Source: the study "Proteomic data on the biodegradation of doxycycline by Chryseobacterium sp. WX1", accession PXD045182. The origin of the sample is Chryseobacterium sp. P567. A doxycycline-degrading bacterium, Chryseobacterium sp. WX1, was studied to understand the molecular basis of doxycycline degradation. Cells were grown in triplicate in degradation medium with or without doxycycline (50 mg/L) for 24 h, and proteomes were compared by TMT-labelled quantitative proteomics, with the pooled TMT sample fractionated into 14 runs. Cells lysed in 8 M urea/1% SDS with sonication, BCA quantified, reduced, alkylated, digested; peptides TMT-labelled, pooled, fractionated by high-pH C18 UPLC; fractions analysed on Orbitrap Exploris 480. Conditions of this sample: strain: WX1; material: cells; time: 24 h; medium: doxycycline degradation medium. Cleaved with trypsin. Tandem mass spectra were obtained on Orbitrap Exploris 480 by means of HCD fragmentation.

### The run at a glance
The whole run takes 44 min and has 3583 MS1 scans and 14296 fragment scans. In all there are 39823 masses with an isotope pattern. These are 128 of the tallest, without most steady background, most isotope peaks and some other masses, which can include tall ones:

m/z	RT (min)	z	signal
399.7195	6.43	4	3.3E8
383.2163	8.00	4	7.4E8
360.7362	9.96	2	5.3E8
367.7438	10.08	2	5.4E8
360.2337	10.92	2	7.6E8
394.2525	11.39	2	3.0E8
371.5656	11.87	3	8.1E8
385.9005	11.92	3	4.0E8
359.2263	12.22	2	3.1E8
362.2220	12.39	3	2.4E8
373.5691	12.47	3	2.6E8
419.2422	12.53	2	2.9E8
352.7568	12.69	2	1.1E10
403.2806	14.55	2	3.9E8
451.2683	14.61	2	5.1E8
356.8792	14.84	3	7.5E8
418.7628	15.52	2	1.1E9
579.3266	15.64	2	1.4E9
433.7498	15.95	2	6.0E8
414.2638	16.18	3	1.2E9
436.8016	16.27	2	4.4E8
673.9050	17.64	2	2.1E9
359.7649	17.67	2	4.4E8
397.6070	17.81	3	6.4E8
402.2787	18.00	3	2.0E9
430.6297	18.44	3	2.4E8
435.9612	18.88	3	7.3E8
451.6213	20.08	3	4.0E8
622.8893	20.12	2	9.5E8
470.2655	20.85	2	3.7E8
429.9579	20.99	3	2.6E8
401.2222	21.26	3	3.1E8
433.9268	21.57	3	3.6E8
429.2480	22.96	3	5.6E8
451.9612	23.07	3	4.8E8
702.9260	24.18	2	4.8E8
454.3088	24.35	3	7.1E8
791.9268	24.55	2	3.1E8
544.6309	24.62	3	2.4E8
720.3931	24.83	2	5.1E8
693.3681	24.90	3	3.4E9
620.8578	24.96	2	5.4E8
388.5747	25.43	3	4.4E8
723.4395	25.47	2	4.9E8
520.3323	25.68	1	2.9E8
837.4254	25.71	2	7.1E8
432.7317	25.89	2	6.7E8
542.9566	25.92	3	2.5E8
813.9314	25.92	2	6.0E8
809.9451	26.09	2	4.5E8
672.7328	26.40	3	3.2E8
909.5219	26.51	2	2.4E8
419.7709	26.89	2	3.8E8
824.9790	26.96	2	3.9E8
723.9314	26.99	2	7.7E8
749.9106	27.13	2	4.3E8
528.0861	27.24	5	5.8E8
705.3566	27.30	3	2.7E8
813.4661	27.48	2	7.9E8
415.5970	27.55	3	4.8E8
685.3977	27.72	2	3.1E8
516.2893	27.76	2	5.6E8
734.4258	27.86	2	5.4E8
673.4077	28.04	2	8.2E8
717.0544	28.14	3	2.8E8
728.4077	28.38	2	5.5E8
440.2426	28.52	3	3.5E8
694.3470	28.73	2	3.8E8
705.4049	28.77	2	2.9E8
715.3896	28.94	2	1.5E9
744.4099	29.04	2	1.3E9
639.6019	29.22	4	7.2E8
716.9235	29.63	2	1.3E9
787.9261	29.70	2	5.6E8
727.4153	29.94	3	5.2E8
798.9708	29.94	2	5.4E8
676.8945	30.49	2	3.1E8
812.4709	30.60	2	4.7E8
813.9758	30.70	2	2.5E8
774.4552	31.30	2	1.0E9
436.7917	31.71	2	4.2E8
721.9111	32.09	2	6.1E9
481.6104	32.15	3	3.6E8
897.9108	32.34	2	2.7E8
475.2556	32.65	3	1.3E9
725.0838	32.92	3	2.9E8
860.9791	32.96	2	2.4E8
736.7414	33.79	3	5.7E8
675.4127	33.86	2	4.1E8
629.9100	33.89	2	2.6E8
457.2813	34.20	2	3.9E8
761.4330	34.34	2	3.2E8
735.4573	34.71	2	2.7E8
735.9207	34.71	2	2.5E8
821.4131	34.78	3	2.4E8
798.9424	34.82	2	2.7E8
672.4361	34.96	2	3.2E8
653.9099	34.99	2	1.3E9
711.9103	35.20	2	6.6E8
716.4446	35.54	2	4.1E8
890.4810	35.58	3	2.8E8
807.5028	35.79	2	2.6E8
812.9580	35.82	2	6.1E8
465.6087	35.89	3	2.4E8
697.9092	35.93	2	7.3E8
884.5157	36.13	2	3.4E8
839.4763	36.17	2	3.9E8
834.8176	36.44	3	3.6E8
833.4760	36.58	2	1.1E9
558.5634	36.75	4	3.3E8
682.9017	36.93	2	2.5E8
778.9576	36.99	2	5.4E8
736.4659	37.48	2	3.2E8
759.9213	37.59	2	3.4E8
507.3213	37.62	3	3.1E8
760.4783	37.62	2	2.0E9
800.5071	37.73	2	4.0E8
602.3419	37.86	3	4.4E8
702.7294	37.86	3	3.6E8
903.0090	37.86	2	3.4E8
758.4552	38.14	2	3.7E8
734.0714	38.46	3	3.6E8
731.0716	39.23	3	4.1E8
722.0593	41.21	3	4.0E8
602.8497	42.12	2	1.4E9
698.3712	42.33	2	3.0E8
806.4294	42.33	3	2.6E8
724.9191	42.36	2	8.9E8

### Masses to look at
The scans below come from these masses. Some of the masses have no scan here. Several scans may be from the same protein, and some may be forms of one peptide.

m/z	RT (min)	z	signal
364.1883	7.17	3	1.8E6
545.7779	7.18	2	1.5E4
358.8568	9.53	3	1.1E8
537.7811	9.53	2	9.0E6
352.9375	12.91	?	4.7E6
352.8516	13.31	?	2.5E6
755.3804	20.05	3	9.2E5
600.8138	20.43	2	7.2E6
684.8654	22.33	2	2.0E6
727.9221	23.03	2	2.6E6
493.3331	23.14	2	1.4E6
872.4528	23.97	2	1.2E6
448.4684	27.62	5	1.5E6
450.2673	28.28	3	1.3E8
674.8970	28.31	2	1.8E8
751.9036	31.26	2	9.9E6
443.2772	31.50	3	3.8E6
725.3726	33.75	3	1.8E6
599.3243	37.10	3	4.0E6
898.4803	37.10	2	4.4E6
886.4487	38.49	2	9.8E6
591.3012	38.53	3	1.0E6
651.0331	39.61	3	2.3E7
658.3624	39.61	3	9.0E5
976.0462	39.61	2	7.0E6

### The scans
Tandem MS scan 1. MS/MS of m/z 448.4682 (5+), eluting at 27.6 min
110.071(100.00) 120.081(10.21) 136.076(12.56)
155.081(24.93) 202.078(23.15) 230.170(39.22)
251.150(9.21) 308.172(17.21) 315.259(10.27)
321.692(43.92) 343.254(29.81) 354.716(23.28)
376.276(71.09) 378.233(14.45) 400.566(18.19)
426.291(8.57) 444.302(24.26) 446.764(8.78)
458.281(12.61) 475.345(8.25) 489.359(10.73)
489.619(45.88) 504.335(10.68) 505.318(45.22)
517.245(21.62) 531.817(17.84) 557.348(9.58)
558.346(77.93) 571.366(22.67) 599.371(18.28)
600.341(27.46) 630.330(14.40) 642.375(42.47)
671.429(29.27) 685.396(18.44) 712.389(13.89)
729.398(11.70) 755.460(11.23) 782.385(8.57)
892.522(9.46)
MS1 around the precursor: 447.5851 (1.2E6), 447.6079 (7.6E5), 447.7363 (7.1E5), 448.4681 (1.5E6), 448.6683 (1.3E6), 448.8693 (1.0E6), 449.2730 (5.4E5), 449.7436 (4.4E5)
Sequence: (tmt)-ITNLTPGIHAVHIHEK(tmt)
Estimated confidence: 0.99
From: Superoxide dismutase family protein (EU348_19070, A0A411DS59, Chryseobacterium indologenes)
Labelled peaks: 110.071 [imm H], 155.081 [int(PG)], 230.170 [cleaved tag], 251.150 [int(IH)], 308.172 [int(GIH)], 315.259 [a1], 321.692 [y3 2+], 343.254 [b1], 376.276 [y1], 378.233 [y4 2+], 400.566 [y8 3+], 426.291 [b2-H2O], 444.302 [b2], 446.764 [y5 2+], 489.619 [y11 3+], 505.318 [y2], 531.817 [y7 2+], 558.346 [b3], 600.341 [y8 2+], 642.375 [y3], 671.429 [b4], 685.396 [y10 2+], 755.460 [y4], 892.522 [y5]

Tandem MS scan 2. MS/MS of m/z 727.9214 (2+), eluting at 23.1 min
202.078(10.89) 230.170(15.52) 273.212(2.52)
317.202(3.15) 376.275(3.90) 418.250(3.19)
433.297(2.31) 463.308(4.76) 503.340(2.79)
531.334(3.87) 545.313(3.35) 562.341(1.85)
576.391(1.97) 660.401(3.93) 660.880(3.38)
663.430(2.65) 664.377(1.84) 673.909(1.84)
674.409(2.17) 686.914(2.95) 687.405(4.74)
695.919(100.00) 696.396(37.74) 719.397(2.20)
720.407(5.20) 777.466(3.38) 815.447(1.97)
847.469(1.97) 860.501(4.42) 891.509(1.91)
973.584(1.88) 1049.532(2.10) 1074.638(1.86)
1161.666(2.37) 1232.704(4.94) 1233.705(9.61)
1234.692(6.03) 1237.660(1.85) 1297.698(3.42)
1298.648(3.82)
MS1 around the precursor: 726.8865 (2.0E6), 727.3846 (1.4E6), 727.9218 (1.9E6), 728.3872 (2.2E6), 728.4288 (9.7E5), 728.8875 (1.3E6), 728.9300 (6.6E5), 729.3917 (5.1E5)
Sequence: (tmt)-STLM(ox)NSISK(tmt)
Estimated confidence: 0.90
From: GTPase HflX (hflX, A0AAD0YY08, Chryseobacterium indologenes)
Labelled peaks: 230.170 [cleaved tag], 317.202 [b1], 376.275 [y1], 418.250 [b2], 463.308 [y2], 503.340 [a3], 531.334 [b3], 576.391 [y3], 663.430 [y4], 695.919 [precursor-CH4SO 2+], 777.466 [y5], 815.447 [b6-CH4SO], 860.501 [y6-CH4SO], 973.584 [y7-CH4SO], 1074.638 [y8-CH4SO]

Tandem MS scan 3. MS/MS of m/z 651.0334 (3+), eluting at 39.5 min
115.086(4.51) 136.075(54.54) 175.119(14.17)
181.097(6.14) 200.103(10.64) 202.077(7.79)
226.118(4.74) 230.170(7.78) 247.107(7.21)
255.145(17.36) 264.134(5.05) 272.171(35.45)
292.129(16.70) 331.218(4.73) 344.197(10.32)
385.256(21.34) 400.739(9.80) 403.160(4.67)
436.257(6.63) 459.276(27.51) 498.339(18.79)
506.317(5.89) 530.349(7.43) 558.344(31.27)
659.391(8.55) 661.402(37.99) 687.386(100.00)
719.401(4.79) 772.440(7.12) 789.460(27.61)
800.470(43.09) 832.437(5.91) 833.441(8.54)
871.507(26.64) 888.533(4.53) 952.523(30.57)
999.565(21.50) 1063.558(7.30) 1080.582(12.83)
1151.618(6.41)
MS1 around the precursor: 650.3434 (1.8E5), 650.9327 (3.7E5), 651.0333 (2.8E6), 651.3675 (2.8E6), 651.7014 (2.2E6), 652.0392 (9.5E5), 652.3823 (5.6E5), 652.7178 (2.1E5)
Sequence: (tmt)-TQVELAQYQYLLPR
Estimated confidence: 0.99
From: GTPase HflX (hflX, A0AAD0YY08, Chryseobacterium indologenes)
Labelled peaks: 136.075 [imm Y], 175.119 [y1], 200.103 [int(AQ)], 230.170 [cleaved tag], 255.145 [y2-NH3], 264.134 [int(QY-CO)], 272.171 [y2], 292.129 [int(QY)], 331.218 [b1], 385.256 [y3], 459.276 [b2], 498.339 [y4], 530.349 [a3], 558.344 [b3], 659.391 [a4], 661.402 [y5], 687.386 [b4], 772.440 [y6-NH3], 789.460 [y6], 800.470 [b5], 871.507 [b6], 952.523 [y7], 999.565 [b7], 1063.558 [y8-NH3], 1080.582 [y8], 1151.618 [y9]

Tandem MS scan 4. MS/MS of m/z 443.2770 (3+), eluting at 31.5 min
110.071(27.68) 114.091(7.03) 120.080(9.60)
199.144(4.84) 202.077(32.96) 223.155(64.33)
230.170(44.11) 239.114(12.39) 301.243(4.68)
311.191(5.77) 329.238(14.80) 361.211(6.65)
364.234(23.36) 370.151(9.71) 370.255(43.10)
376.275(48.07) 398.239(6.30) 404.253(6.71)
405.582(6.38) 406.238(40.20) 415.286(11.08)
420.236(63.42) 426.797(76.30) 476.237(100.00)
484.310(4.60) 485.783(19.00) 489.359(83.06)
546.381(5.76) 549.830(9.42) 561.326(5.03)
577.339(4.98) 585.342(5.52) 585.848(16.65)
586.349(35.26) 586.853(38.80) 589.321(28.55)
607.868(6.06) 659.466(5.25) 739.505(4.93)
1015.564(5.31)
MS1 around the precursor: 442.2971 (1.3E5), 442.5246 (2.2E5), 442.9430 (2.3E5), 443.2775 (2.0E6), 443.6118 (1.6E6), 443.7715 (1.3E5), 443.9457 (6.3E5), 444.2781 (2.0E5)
Sequence: (tmt)-MN(deam)IHLLK(tmt)
Estimated confidence: 0.98
From: Uncharacterized protein (EU348_08980, A0A411DLX7, Chryseobacterium indologenes)
Labelled peaks: 110.071 [imm H], 230.170 [cleaved tag], 361.211 [b1], 364.234 [int(IHL)], 370.255 [y4 2+], 376.275 [y1], 420.236 [b5 2+], 426.797 [y5 2+], 476.237 [b2], 484.310 [y6 2+], 489.359 [y2], 561.326 [a3], 589.321 [b3], 739.505 [y4]

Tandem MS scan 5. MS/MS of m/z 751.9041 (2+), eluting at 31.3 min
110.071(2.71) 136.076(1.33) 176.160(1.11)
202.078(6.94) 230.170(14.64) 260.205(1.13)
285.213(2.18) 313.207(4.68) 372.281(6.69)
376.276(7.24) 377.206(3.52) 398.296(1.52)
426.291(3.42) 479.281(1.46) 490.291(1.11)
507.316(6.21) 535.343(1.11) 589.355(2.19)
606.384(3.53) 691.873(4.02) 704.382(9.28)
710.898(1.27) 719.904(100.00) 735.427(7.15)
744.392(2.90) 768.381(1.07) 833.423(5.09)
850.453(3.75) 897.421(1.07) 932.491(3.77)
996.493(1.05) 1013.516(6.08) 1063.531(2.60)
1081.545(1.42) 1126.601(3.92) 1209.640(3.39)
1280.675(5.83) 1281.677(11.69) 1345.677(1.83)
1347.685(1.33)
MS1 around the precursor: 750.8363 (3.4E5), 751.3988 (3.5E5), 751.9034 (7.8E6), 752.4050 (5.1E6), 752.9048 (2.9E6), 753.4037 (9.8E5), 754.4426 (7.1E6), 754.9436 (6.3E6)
Sequence: (tmt)-M(ox)IYDEVMK(tmt)
Estimated confidence: 0.99
From: GTPase HflX (hflX, A0AAD0YY08, Chryseobacterium indologenes)
Labelled peaks: 136.076 [imm Y], 230.170 [cleaved tag], 376.276 [y1], 377.206 [b1], 426.291 [b2-CH4SO], 490.291 [b2], 507.316 [y2], 589.355 [y3-NH3], 606.384 [y3], 704.382 [b4-CH4SO], 719.904 [precursor-CH4SO 2+], 735.427 [y4], 768.381 [b4], 833.423 [y5-NH3], 850.453 [y5], 897.421 [b5], 932.491 [b6-CH4SO], 996.493 [b6], 1013.516 [y6], 1063.531 [b7-CH4SO], 1126.601 [y7]

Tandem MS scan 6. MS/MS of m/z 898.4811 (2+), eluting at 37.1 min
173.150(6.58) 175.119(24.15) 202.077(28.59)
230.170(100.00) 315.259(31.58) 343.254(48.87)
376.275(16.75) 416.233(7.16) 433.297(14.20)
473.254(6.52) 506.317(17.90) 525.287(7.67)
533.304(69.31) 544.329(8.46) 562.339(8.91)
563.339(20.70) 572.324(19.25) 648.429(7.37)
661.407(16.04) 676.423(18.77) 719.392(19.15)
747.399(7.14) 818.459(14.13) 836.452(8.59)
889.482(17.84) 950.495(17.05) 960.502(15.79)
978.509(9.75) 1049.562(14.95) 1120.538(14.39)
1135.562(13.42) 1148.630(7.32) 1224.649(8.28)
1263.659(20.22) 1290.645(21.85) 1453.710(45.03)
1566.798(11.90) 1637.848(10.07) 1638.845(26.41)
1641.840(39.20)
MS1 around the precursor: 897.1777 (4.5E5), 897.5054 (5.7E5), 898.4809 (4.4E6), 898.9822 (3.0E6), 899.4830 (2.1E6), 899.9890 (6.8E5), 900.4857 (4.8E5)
Sequence: (tmt)-IYGIC(cam)NVVDSSIAR
Estimated confidence: 0.99
From: Glutamine--fructose-6-phosphate aminotransferase [isomerizing] (glmS, A0A411DPV4, Chryseobacterium indologenes)
Labelled peaks: 175.119 [y1], 230.170 [cleaved tag], 315.259 [a1], 343.254 [b1], 506.317 [b2], 533.304 [y5], 563.339 [b3], 648.429 [a4], 676.423 [b4], 747.399 [y7], 836.452 [b5], 889.482 [precursor-H2O 2+], 950.495 [b6], 960.502 [y9], 1049.562 [b7], 1120.538 [y10], 1148.630 [b8], 1263.659 [b9], 1290.645 [y12], 1453.710 [y13]

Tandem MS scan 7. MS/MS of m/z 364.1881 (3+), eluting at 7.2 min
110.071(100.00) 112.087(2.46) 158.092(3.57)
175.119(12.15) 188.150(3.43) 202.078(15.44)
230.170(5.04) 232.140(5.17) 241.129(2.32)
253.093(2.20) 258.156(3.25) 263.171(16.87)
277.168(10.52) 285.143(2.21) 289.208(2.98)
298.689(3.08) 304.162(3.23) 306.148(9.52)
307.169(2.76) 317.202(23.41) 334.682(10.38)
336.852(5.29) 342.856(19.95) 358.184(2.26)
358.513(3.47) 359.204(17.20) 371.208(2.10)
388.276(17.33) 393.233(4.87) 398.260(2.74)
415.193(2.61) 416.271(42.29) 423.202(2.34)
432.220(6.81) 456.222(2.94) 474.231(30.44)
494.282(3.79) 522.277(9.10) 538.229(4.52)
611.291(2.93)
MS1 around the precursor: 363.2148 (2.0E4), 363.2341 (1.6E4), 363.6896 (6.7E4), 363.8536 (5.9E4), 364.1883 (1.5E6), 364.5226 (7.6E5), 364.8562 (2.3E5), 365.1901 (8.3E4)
Sequence: (tmt)-SVHDTM(ox)R
Estimated confidence: 0.95
From: Glutamine--fructose-6-phosphate aminotransferase [isomerizing] (glmS, A0A411DPV4, Chryseobacterium indologenes)
Labelled peaks: 110.071 [imm H], 112.087 [imm R-NH3], 158.092 [y1-NH3], 175.119 [y1], 230.170 [cleaved tag], 253.093 [int(HD)], 258.156 [y2-CH4SO], 277.168 [b3 2+], 289.208 [a1], 317.202 [b1], 334.682 [b4 2+], 342.856 [precursor-CH4SO 3+], 358.184 [precursor-H2O 3+], 358.513 [precursor-NH3 3+], 359.204 [y3-CH4SO], 388.276 [a2], 398.260 [b2-H2O], 416.271 [b2], 423.202 [y3], 474.231 [y4-CH4SO], 538.229 [y4], 611.291 [y5-CH4SO]

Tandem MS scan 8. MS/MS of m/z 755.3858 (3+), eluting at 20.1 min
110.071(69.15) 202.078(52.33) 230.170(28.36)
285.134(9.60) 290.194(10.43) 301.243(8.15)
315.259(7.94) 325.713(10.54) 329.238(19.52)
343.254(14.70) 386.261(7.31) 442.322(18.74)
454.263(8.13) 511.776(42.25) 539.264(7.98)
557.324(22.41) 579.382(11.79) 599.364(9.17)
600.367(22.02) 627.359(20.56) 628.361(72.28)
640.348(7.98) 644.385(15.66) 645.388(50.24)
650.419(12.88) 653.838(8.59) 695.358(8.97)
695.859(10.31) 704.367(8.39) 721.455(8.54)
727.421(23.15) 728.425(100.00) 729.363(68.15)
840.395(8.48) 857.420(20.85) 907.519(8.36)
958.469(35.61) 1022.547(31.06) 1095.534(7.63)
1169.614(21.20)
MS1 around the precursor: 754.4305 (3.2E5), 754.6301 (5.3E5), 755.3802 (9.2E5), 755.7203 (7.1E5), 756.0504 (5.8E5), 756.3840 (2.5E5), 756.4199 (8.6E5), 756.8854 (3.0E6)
Sequence: (tmt)-IVHAAADDFHTQPTGNAGGR
Estimated confidence: 0.99
From: Superoxide dismutase family protein (EU348_19070, A0A411DS59, Chryseobacterium indologenes)
Labelled peaks: 110.071 [imm H], 230.170 [cleaved tag], 285.134 [int(FH)], 290.194 [b3 2+], 315.259 [a1], 325.713 [b4 2+], 343.254 [b1], 442.322 [b2], 454.263 [b7 2+], 511.776 [b8 2+], 539.264 [y11-H2O 2+], 579.382 [b3], 650.419 [b4], 653.838 [b10 2+], 695.358 [b11-H2O 2+], 695.859 [b11-H2O 2+ isotope], 704.367 [b11 2+], 721.455 [b5], 729.363 [y8], 840.395 [y9-NH3], 857.420 [y9], 907.519 [b7], 958.469 [y10], 1022.547 [b8], 1095.534 [y11], 1169.614 [b9]

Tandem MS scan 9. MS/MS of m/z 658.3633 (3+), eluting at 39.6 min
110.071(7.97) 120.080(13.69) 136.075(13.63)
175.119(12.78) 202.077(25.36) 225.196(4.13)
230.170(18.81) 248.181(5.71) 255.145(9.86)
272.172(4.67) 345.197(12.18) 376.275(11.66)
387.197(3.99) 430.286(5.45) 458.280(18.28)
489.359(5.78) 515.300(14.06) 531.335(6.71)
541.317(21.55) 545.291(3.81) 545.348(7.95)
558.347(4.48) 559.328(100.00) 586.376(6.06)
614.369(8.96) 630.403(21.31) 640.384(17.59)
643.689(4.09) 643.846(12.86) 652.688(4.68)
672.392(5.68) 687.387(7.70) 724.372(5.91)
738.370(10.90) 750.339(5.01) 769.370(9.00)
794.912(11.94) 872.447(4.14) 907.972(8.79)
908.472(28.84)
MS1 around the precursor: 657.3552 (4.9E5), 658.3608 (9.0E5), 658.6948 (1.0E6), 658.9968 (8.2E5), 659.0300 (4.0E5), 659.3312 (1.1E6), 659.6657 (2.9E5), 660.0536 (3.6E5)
Sequence: no peptide assigned

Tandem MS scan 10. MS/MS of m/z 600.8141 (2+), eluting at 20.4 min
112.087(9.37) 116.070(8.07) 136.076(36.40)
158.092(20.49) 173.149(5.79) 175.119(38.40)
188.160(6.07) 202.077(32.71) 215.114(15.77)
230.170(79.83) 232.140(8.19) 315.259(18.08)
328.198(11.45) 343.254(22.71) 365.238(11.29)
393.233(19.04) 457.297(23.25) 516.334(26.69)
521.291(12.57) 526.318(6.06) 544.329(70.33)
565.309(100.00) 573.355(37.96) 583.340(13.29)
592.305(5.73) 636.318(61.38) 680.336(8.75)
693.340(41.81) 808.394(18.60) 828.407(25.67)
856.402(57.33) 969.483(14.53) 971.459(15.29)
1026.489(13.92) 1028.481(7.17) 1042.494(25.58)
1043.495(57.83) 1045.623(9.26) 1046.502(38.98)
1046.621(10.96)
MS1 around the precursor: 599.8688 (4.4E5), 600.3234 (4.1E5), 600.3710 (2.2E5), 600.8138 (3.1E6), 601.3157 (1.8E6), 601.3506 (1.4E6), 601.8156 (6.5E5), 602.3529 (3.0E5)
Sequence: (tmt)-YQN(deam)GYLGR
Estimated confidence: 0.99
From: M1 family peptidase (EU348_15745, A0A411DQ93, Chryseobacterium indologenes)
Labelled peaks: 112.087 [imm R-NH3], 136.076 [imm Y], 158.092 [y1-NH3], 175.119 [y1], 215.114 [y2-NH3], 230.170 [cleaved tag], 232.140 [y2], 328.198 [y3-NH3], 365.238 [a1], 393.233 [b1], 521.291 [b2], 565.309 [y5], 592.305 [precursor-NH3 2+], 636.318 [b3], 680.336 [y6], 693.340 [b4], 808.394 [y7], 828.407 [a5], 856.402 [b5], 969.483 [b6]

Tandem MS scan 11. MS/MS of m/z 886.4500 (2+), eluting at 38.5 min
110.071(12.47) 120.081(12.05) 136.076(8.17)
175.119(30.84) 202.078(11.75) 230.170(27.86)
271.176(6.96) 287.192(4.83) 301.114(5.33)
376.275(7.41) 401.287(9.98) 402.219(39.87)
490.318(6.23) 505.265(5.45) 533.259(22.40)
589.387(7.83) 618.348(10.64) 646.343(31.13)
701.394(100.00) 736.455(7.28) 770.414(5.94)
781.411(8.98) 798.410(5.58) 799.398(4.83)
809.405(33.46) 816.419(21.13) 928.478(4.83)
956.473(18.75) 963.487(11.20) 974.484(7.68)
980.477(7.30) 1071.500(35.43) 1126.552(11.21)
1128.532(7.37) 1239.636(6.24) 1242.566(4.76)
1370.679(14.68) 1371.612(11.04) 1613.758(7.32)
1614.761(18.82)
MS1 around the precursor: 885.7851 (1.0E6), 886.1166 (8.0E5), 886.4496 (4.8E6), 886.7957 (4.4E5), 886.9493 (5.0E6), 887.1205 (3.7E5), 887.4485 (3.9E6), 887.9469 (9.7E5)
Sequence: (tmt)-GDMLYFN(deam)GNEILR
Estimated confidence: 0.99
From: DNA translocase FtsK (EU348_22085, A0A411DTH7, Chryseobacterium indologenes)
Labelled peaks: 120.081 [imm F], 136.076 [imm Y], 175.119 [y1], 230.170 [cleaved tag], 271.176 [y2-NH3], 287.192 [b1], 301.114 [int(GNE)], 401.287 [y3], 402.219 [b2], 505.265 [a3], 533.259 [b3], 618.348 [a4], 646.343 [b4], 701.394 [y6], 781.411 [a5], 798.410 [y7-H2O], 799.398 [y7-NH3], 809.405 [b5], 816.419 [y7], 928.478 [a6], 956.473 [b6], 963.487 [y8], 1071.500 [b7], 1126.552 [y9], 1128.532 [b8], 1239.636 [y10], 1242.566 [b9], 1370.679 [y11], 1371.612 [b10]

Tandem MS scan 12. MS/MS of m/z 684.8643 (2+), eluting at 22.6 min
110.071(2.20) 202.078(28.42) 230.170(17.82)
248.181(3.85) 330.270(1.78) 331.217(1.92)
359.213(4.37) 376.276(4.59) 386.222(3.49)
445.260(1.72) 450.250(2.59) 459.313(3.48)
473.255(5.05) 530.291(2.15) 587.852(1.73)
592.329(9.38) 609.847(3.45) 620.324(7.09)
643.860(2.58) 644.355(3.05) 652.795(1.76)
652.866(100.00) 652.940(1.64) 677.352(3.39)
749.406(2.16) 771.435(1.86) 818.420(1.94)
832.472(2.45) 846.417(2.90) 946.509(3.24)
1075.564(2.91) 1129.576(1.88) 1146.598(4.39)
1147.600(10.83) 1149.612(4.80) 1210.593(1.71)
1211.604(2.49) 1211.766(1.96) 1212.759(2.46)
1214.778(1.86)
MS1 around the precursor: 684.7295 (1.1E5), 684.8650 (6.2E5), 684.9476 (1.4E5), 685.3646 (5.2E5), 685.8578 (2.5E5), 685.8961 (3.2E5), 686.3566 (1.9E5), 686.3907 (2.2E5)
Sequence: (tmt)-ENFPEM(ox)K(tmt)
Estimated confidence: 0.75
From: GTPase HflX (hflX, A0AAD0YY08, Chryseobacterium indologenes), if the peptide is right
Labelled peaks: 230.170 [cleaved tag], 331.217 [a1], 359.213 [b1], 376.276 [y1], 445.260 [a2], 459.313 [y2-CH4SO], 473.255 [b2], 592.329 [a3], 620.324 [b3], 652.866 [precursor-CH4SO 2+], 749.406 [y4], 818.420 [a5], 832.472 [y5-CH4SO], 846.417 [b5]

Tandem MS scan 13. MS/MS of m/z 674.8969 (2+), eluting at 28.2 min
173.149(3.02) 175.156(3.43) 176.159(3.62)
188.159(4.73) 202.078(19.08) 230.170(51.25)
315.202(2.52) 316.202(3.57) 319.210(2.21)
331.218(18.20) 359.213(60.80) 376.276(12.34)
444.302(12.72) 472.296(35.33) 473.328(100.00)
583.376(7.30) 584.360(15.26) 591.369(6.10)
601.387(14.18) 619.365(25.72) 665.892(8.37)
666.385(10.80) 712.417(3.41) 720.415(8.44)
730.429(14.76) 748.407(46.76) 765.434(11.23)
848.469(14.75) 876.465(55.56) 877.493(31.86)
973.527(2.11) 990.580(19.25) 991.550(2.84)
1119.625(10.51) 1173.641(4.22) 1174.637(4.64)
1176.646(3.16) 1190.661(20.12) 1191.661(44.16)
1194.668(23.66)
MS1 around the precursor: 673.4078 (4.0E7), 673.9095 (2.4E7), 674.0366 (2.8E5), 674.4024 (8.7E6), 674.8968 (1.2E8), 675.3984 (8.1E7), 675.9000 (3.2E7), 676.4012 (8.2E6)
Sequence: (tmt)-EIFEQPK(tmt)
Estimated confidence: 0.99
From: Glutamine--fructose-6-phosphate aminotransferase [isomerizing] (glmS, A0A411DPV4, Chryseobacterium indologenes)
Labelled peaks: 230.170 [cleaved tag], 331.218 [a1], 359.213 [b1], 376.276 [y1], 444.302 [a2], 472.296 [b2], 473.328 [y2], 583.376 [y3-H2O], 584.360 [y3-NH3], 591.369 [a3], 601.387 [y3], 619.365 [b3], 665.892 [precursor-H2O 2+], 666.385 [precursor-NH3 2+], 712.417 [y4-H2O], 720.415 [a4], 730.429 [y4], 748.407 [b4], 848.469 [a5], 876.465 [b5], 877.493 [y5], 973.527 [b6], 990.580 [y6]

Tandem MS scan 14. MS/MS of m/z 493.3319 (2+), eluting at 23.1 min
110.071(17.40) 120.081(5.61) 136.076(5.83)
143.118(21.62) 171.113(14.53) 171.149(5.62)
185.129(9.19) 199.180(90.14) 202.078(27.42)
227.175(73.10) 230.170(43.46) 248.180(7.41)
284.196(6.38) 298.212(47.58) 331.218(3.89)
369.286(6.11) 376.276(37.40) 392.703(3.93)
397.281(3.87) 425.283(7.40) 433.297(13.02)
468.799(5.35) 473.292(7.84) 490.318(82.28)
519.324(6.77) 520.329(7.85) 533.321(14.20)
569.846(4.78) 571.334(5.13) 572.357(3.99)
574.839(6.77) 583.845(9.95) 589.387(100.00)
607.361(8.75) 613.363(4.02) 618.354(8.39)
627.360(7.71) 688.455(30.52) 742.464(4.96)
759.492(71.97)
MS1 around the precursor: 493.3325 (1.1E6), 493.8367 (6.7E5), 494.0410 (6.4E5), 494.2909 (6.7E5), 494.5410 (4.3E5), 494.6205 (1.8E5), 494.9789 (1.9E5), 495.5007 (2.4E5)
Sequence: IIAVVNK(tmt)
Estimated confidence: 0.98
From: Glutamine--fructose-6-phosphate aminotransferase [isomerizing] (glmS, A0A411DPV4, Chryseobacterium indologenes)
Labelled peaks: 143.118 [int(AV-CO)], 171.113 [int(AV)], 185.129 [int(IA)], 199.180 [a2], 227.175 [b2], 230.170 [cleaved tag], 284.196 [int(IAV)], 298.212 [b3], 369.286 [a4], 376.276 [y1], 397.281 [b4], 473.292 [y2-NH3], 490.318 [y2], 572.357 [y3-NH3], 589.387 [y3], 688.455 [y4], 742.464 [y5-NH3], 759.492 [y5]

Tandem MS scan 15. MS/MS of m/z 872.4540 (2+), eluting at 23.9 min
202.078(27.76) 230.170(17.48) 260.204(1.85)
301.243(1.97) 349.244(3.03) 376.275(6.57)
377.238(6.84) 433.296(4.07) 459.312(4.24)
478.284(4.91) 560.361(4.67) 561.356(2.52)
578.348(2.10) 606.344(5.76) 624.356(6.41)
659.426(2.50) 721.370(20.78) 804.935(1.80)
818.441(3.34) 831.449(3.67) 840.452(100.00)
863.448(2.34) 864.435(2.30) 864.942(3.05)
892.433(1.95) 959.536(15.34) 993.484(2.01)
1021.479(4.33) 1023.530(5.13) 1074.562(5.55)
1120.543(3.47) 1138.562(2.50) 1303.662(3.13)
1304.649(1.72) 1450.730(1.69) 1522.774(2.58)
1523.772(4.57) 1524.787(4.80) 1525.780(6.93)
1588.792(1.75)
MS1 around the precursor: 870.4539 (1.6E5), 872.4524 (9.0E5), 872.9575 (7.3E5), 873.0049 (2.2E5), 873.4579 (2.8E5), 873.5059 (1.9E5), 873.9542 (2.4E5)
Sequence: (tmt)-FTQN(deam)GNEVTM(ox)K(tmt)
Estimated confidence: 0.99
From: Superoxide dismutase family protein (EU348_19070, A0A411DS59, Chryseobacterium indologenes)
Labelled peaks: 230.170 [cleaved tag], 349.244 [a1], 376.275 [y1], 377.238 [b1], 459.312 [y2-CH4SO], 478.284 [b2], 560.361 [y3-CH4SO], 578.348 [a3], 606.344 [b3], 624.356 [y3], 659.426 [y4-CH4SO], 721.370 [b4], 840.452 [precursor-CH4SO 2+], 863.448 [precursor-H2O 2+], 864.435 [a6], 892.433 [b6], 959.536 [y7-CH4SO], 993.484 [a7], 1021.479 [b7], 1023.530 [y7], 1074.562 [y8-CH4SO], 1120.543 [b8], 1138.562 [y8], 1303.662 [y10-CH4SO]

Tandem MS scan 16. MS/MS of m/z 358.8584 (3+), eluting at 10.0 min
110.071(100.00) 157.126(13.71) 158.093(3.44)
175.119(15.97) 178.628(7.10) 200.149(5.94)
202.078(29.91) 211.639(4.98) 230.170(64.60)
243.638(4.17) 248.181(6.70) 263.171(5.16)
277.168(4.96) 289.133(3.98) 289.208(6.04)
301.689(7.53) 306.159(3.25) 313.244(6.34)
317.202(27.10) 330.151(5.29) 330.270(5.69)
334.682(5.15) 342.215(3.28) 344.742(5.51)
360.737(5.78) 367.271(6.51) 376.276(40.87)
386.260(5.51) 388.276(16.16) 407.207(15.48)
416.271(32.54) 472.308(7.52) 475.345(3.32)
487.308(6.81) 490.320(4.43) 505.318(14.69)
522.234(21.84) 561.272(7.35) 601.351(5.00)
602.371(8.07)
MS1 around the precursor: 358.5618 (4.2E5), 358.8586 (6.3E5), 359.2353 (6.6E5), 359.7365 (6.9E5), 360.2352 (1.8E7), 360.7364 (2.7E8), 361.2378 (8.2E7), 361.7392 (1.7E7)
Relative to scan 7, the neutral mass is about 15.99 Da lighter. Recurring here: scan 7's b1, b2, b3 2+, b4 2+ and y1. Shifted by that mass: that scan's y3 to 407.207, y4 to 522.234.
Sequence: (tmt)-SVHDTMR
Estimated confidence: 0.98
From: Glutamine--fructose-6-phosphate aminotransferase [isomerizing] (glmS, A0A411DPV4, Chryseobacterium indologenes)
Labelled peaks: 110.071 [imm H], 158.093 [y1-NH3], 175.119 [y1], 230.170 [cleaved tag], 277.168 [b3 2+], 289.133 [y2-NH3], 289.208 [a1], 306.159 [y2], 317.202 [b1], 330.151 [y5 2+], 334.682 [b4 2+], 388.276 [a2], 407.207 [y3], 416.271 [b2], 522.234 [y4]

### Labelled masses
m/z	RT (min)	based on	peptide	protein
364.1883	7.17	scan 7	(tmt)-SVHDTM(ox)R	glmS
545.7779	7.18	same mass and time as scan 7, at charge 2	(tmt)-SVHDTM(ox)R	glmS
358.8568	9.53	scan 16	(tmt)-SVHDTMR	glmS
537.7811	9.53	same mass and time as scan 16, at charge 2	(tmt)-SVHDTMR	glmS
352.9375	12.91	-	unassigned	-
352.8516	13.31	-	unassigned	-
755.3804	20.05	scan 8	(tmt)-IVHAAADDFHTQPTGNAGGR	Superoxide dismutase family protein (A0A411DS59)
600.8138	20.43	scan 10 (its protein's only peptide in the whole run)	(tmt)-YQN(deam)GYLGR	M1 family peptidase (A0A411DQ93) (rests on one peptide)
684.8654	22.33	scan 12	(tmt)-ENFPEM(ox)K(tmt) (uncertain)	hflX, if the peptide is right
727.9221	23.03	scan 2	(tmt)-STLM(ox)NSISK(tmt)	hflX
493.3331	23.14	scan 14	IIAVVNK(tmt)	glmS
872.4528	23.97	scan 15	(tmt)-FTQN(deam)GNEVTM(ox)K(tmt)	Superoxide dismutase family protein (A0A411DS59)
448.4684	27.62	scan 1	(tmt)-ITNLTPGIHAVHIHEK(tmt)	Superoxide dismutase family protein (A0A411DS59)
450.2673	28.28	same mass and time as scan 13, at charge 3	(tmt)-EIFEQPK(tmt)	glmS
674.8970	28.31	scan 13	(tmt)-EIFEQPK(tmt)	glmS
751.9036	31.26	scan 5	(tmt)-M(ox)IYDEVMK(tmt)	hflX
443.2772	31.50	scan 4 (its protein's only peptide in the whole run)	(tmt)-MN(deam)IHLLK(tmt)	Uncharacterized protein (A0A411DLX7) (rests on one peptide)
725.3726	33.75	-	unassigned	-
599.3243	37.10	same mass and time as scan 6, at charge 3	(tmt)-IYGIC(cam)NVVDSSIAR	glmS
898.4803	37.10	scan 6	(tmt)-IYGIC(cam)NVVDSSIAR	glmS
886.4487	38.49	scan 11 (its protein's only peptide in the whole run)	(tmt)-GDMLYFN(deam)GNEILR	DNA translocase FtsK (A0A411DTH7) (rests on one peptide)
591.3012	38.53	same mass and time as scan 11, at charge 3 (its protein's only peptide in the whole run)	(tmt)-GDMLYFN(deam)GNEILR	DNA translocase FtsK (A0A411DTH7) (rests on one peptide)
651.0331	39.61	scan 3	(tmt)-TQVELAQYQYLLPR	hflX
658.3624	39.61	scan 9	unassigned	-
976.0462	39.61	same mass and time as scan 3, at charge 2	(tmt)-TQVELAQYQYLLPR	hflX

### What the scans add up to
- Scans 1, 8 and 15: 3 peptides of Superoxide dismutase family protein (EU348_19070, A0A411DS59, Chryseobacterium indologenes). These scans cover residues 41-51, 54-69 and 141-160 of its 167 residues.
- Scans 2, 3 and 5: 3 peptides of GTPase HflX (hflX, A0AAD0YY08, Chryseobacterium indologenes). These scans cover residues 126-139, 213-221 and 375-382 of its 407 residues. Scan 12 may belong here too.
- Scans 6, 7, 13, 14 and 16: 4 peptides of Glutamine--fructose-6-phosphate aminotransferase [isomerizing] (glmS, A0A411DPV4, Chryseobacterium indologenes). These scans cover residues 262-275, 377-390 and 552-558 of its 617 residues.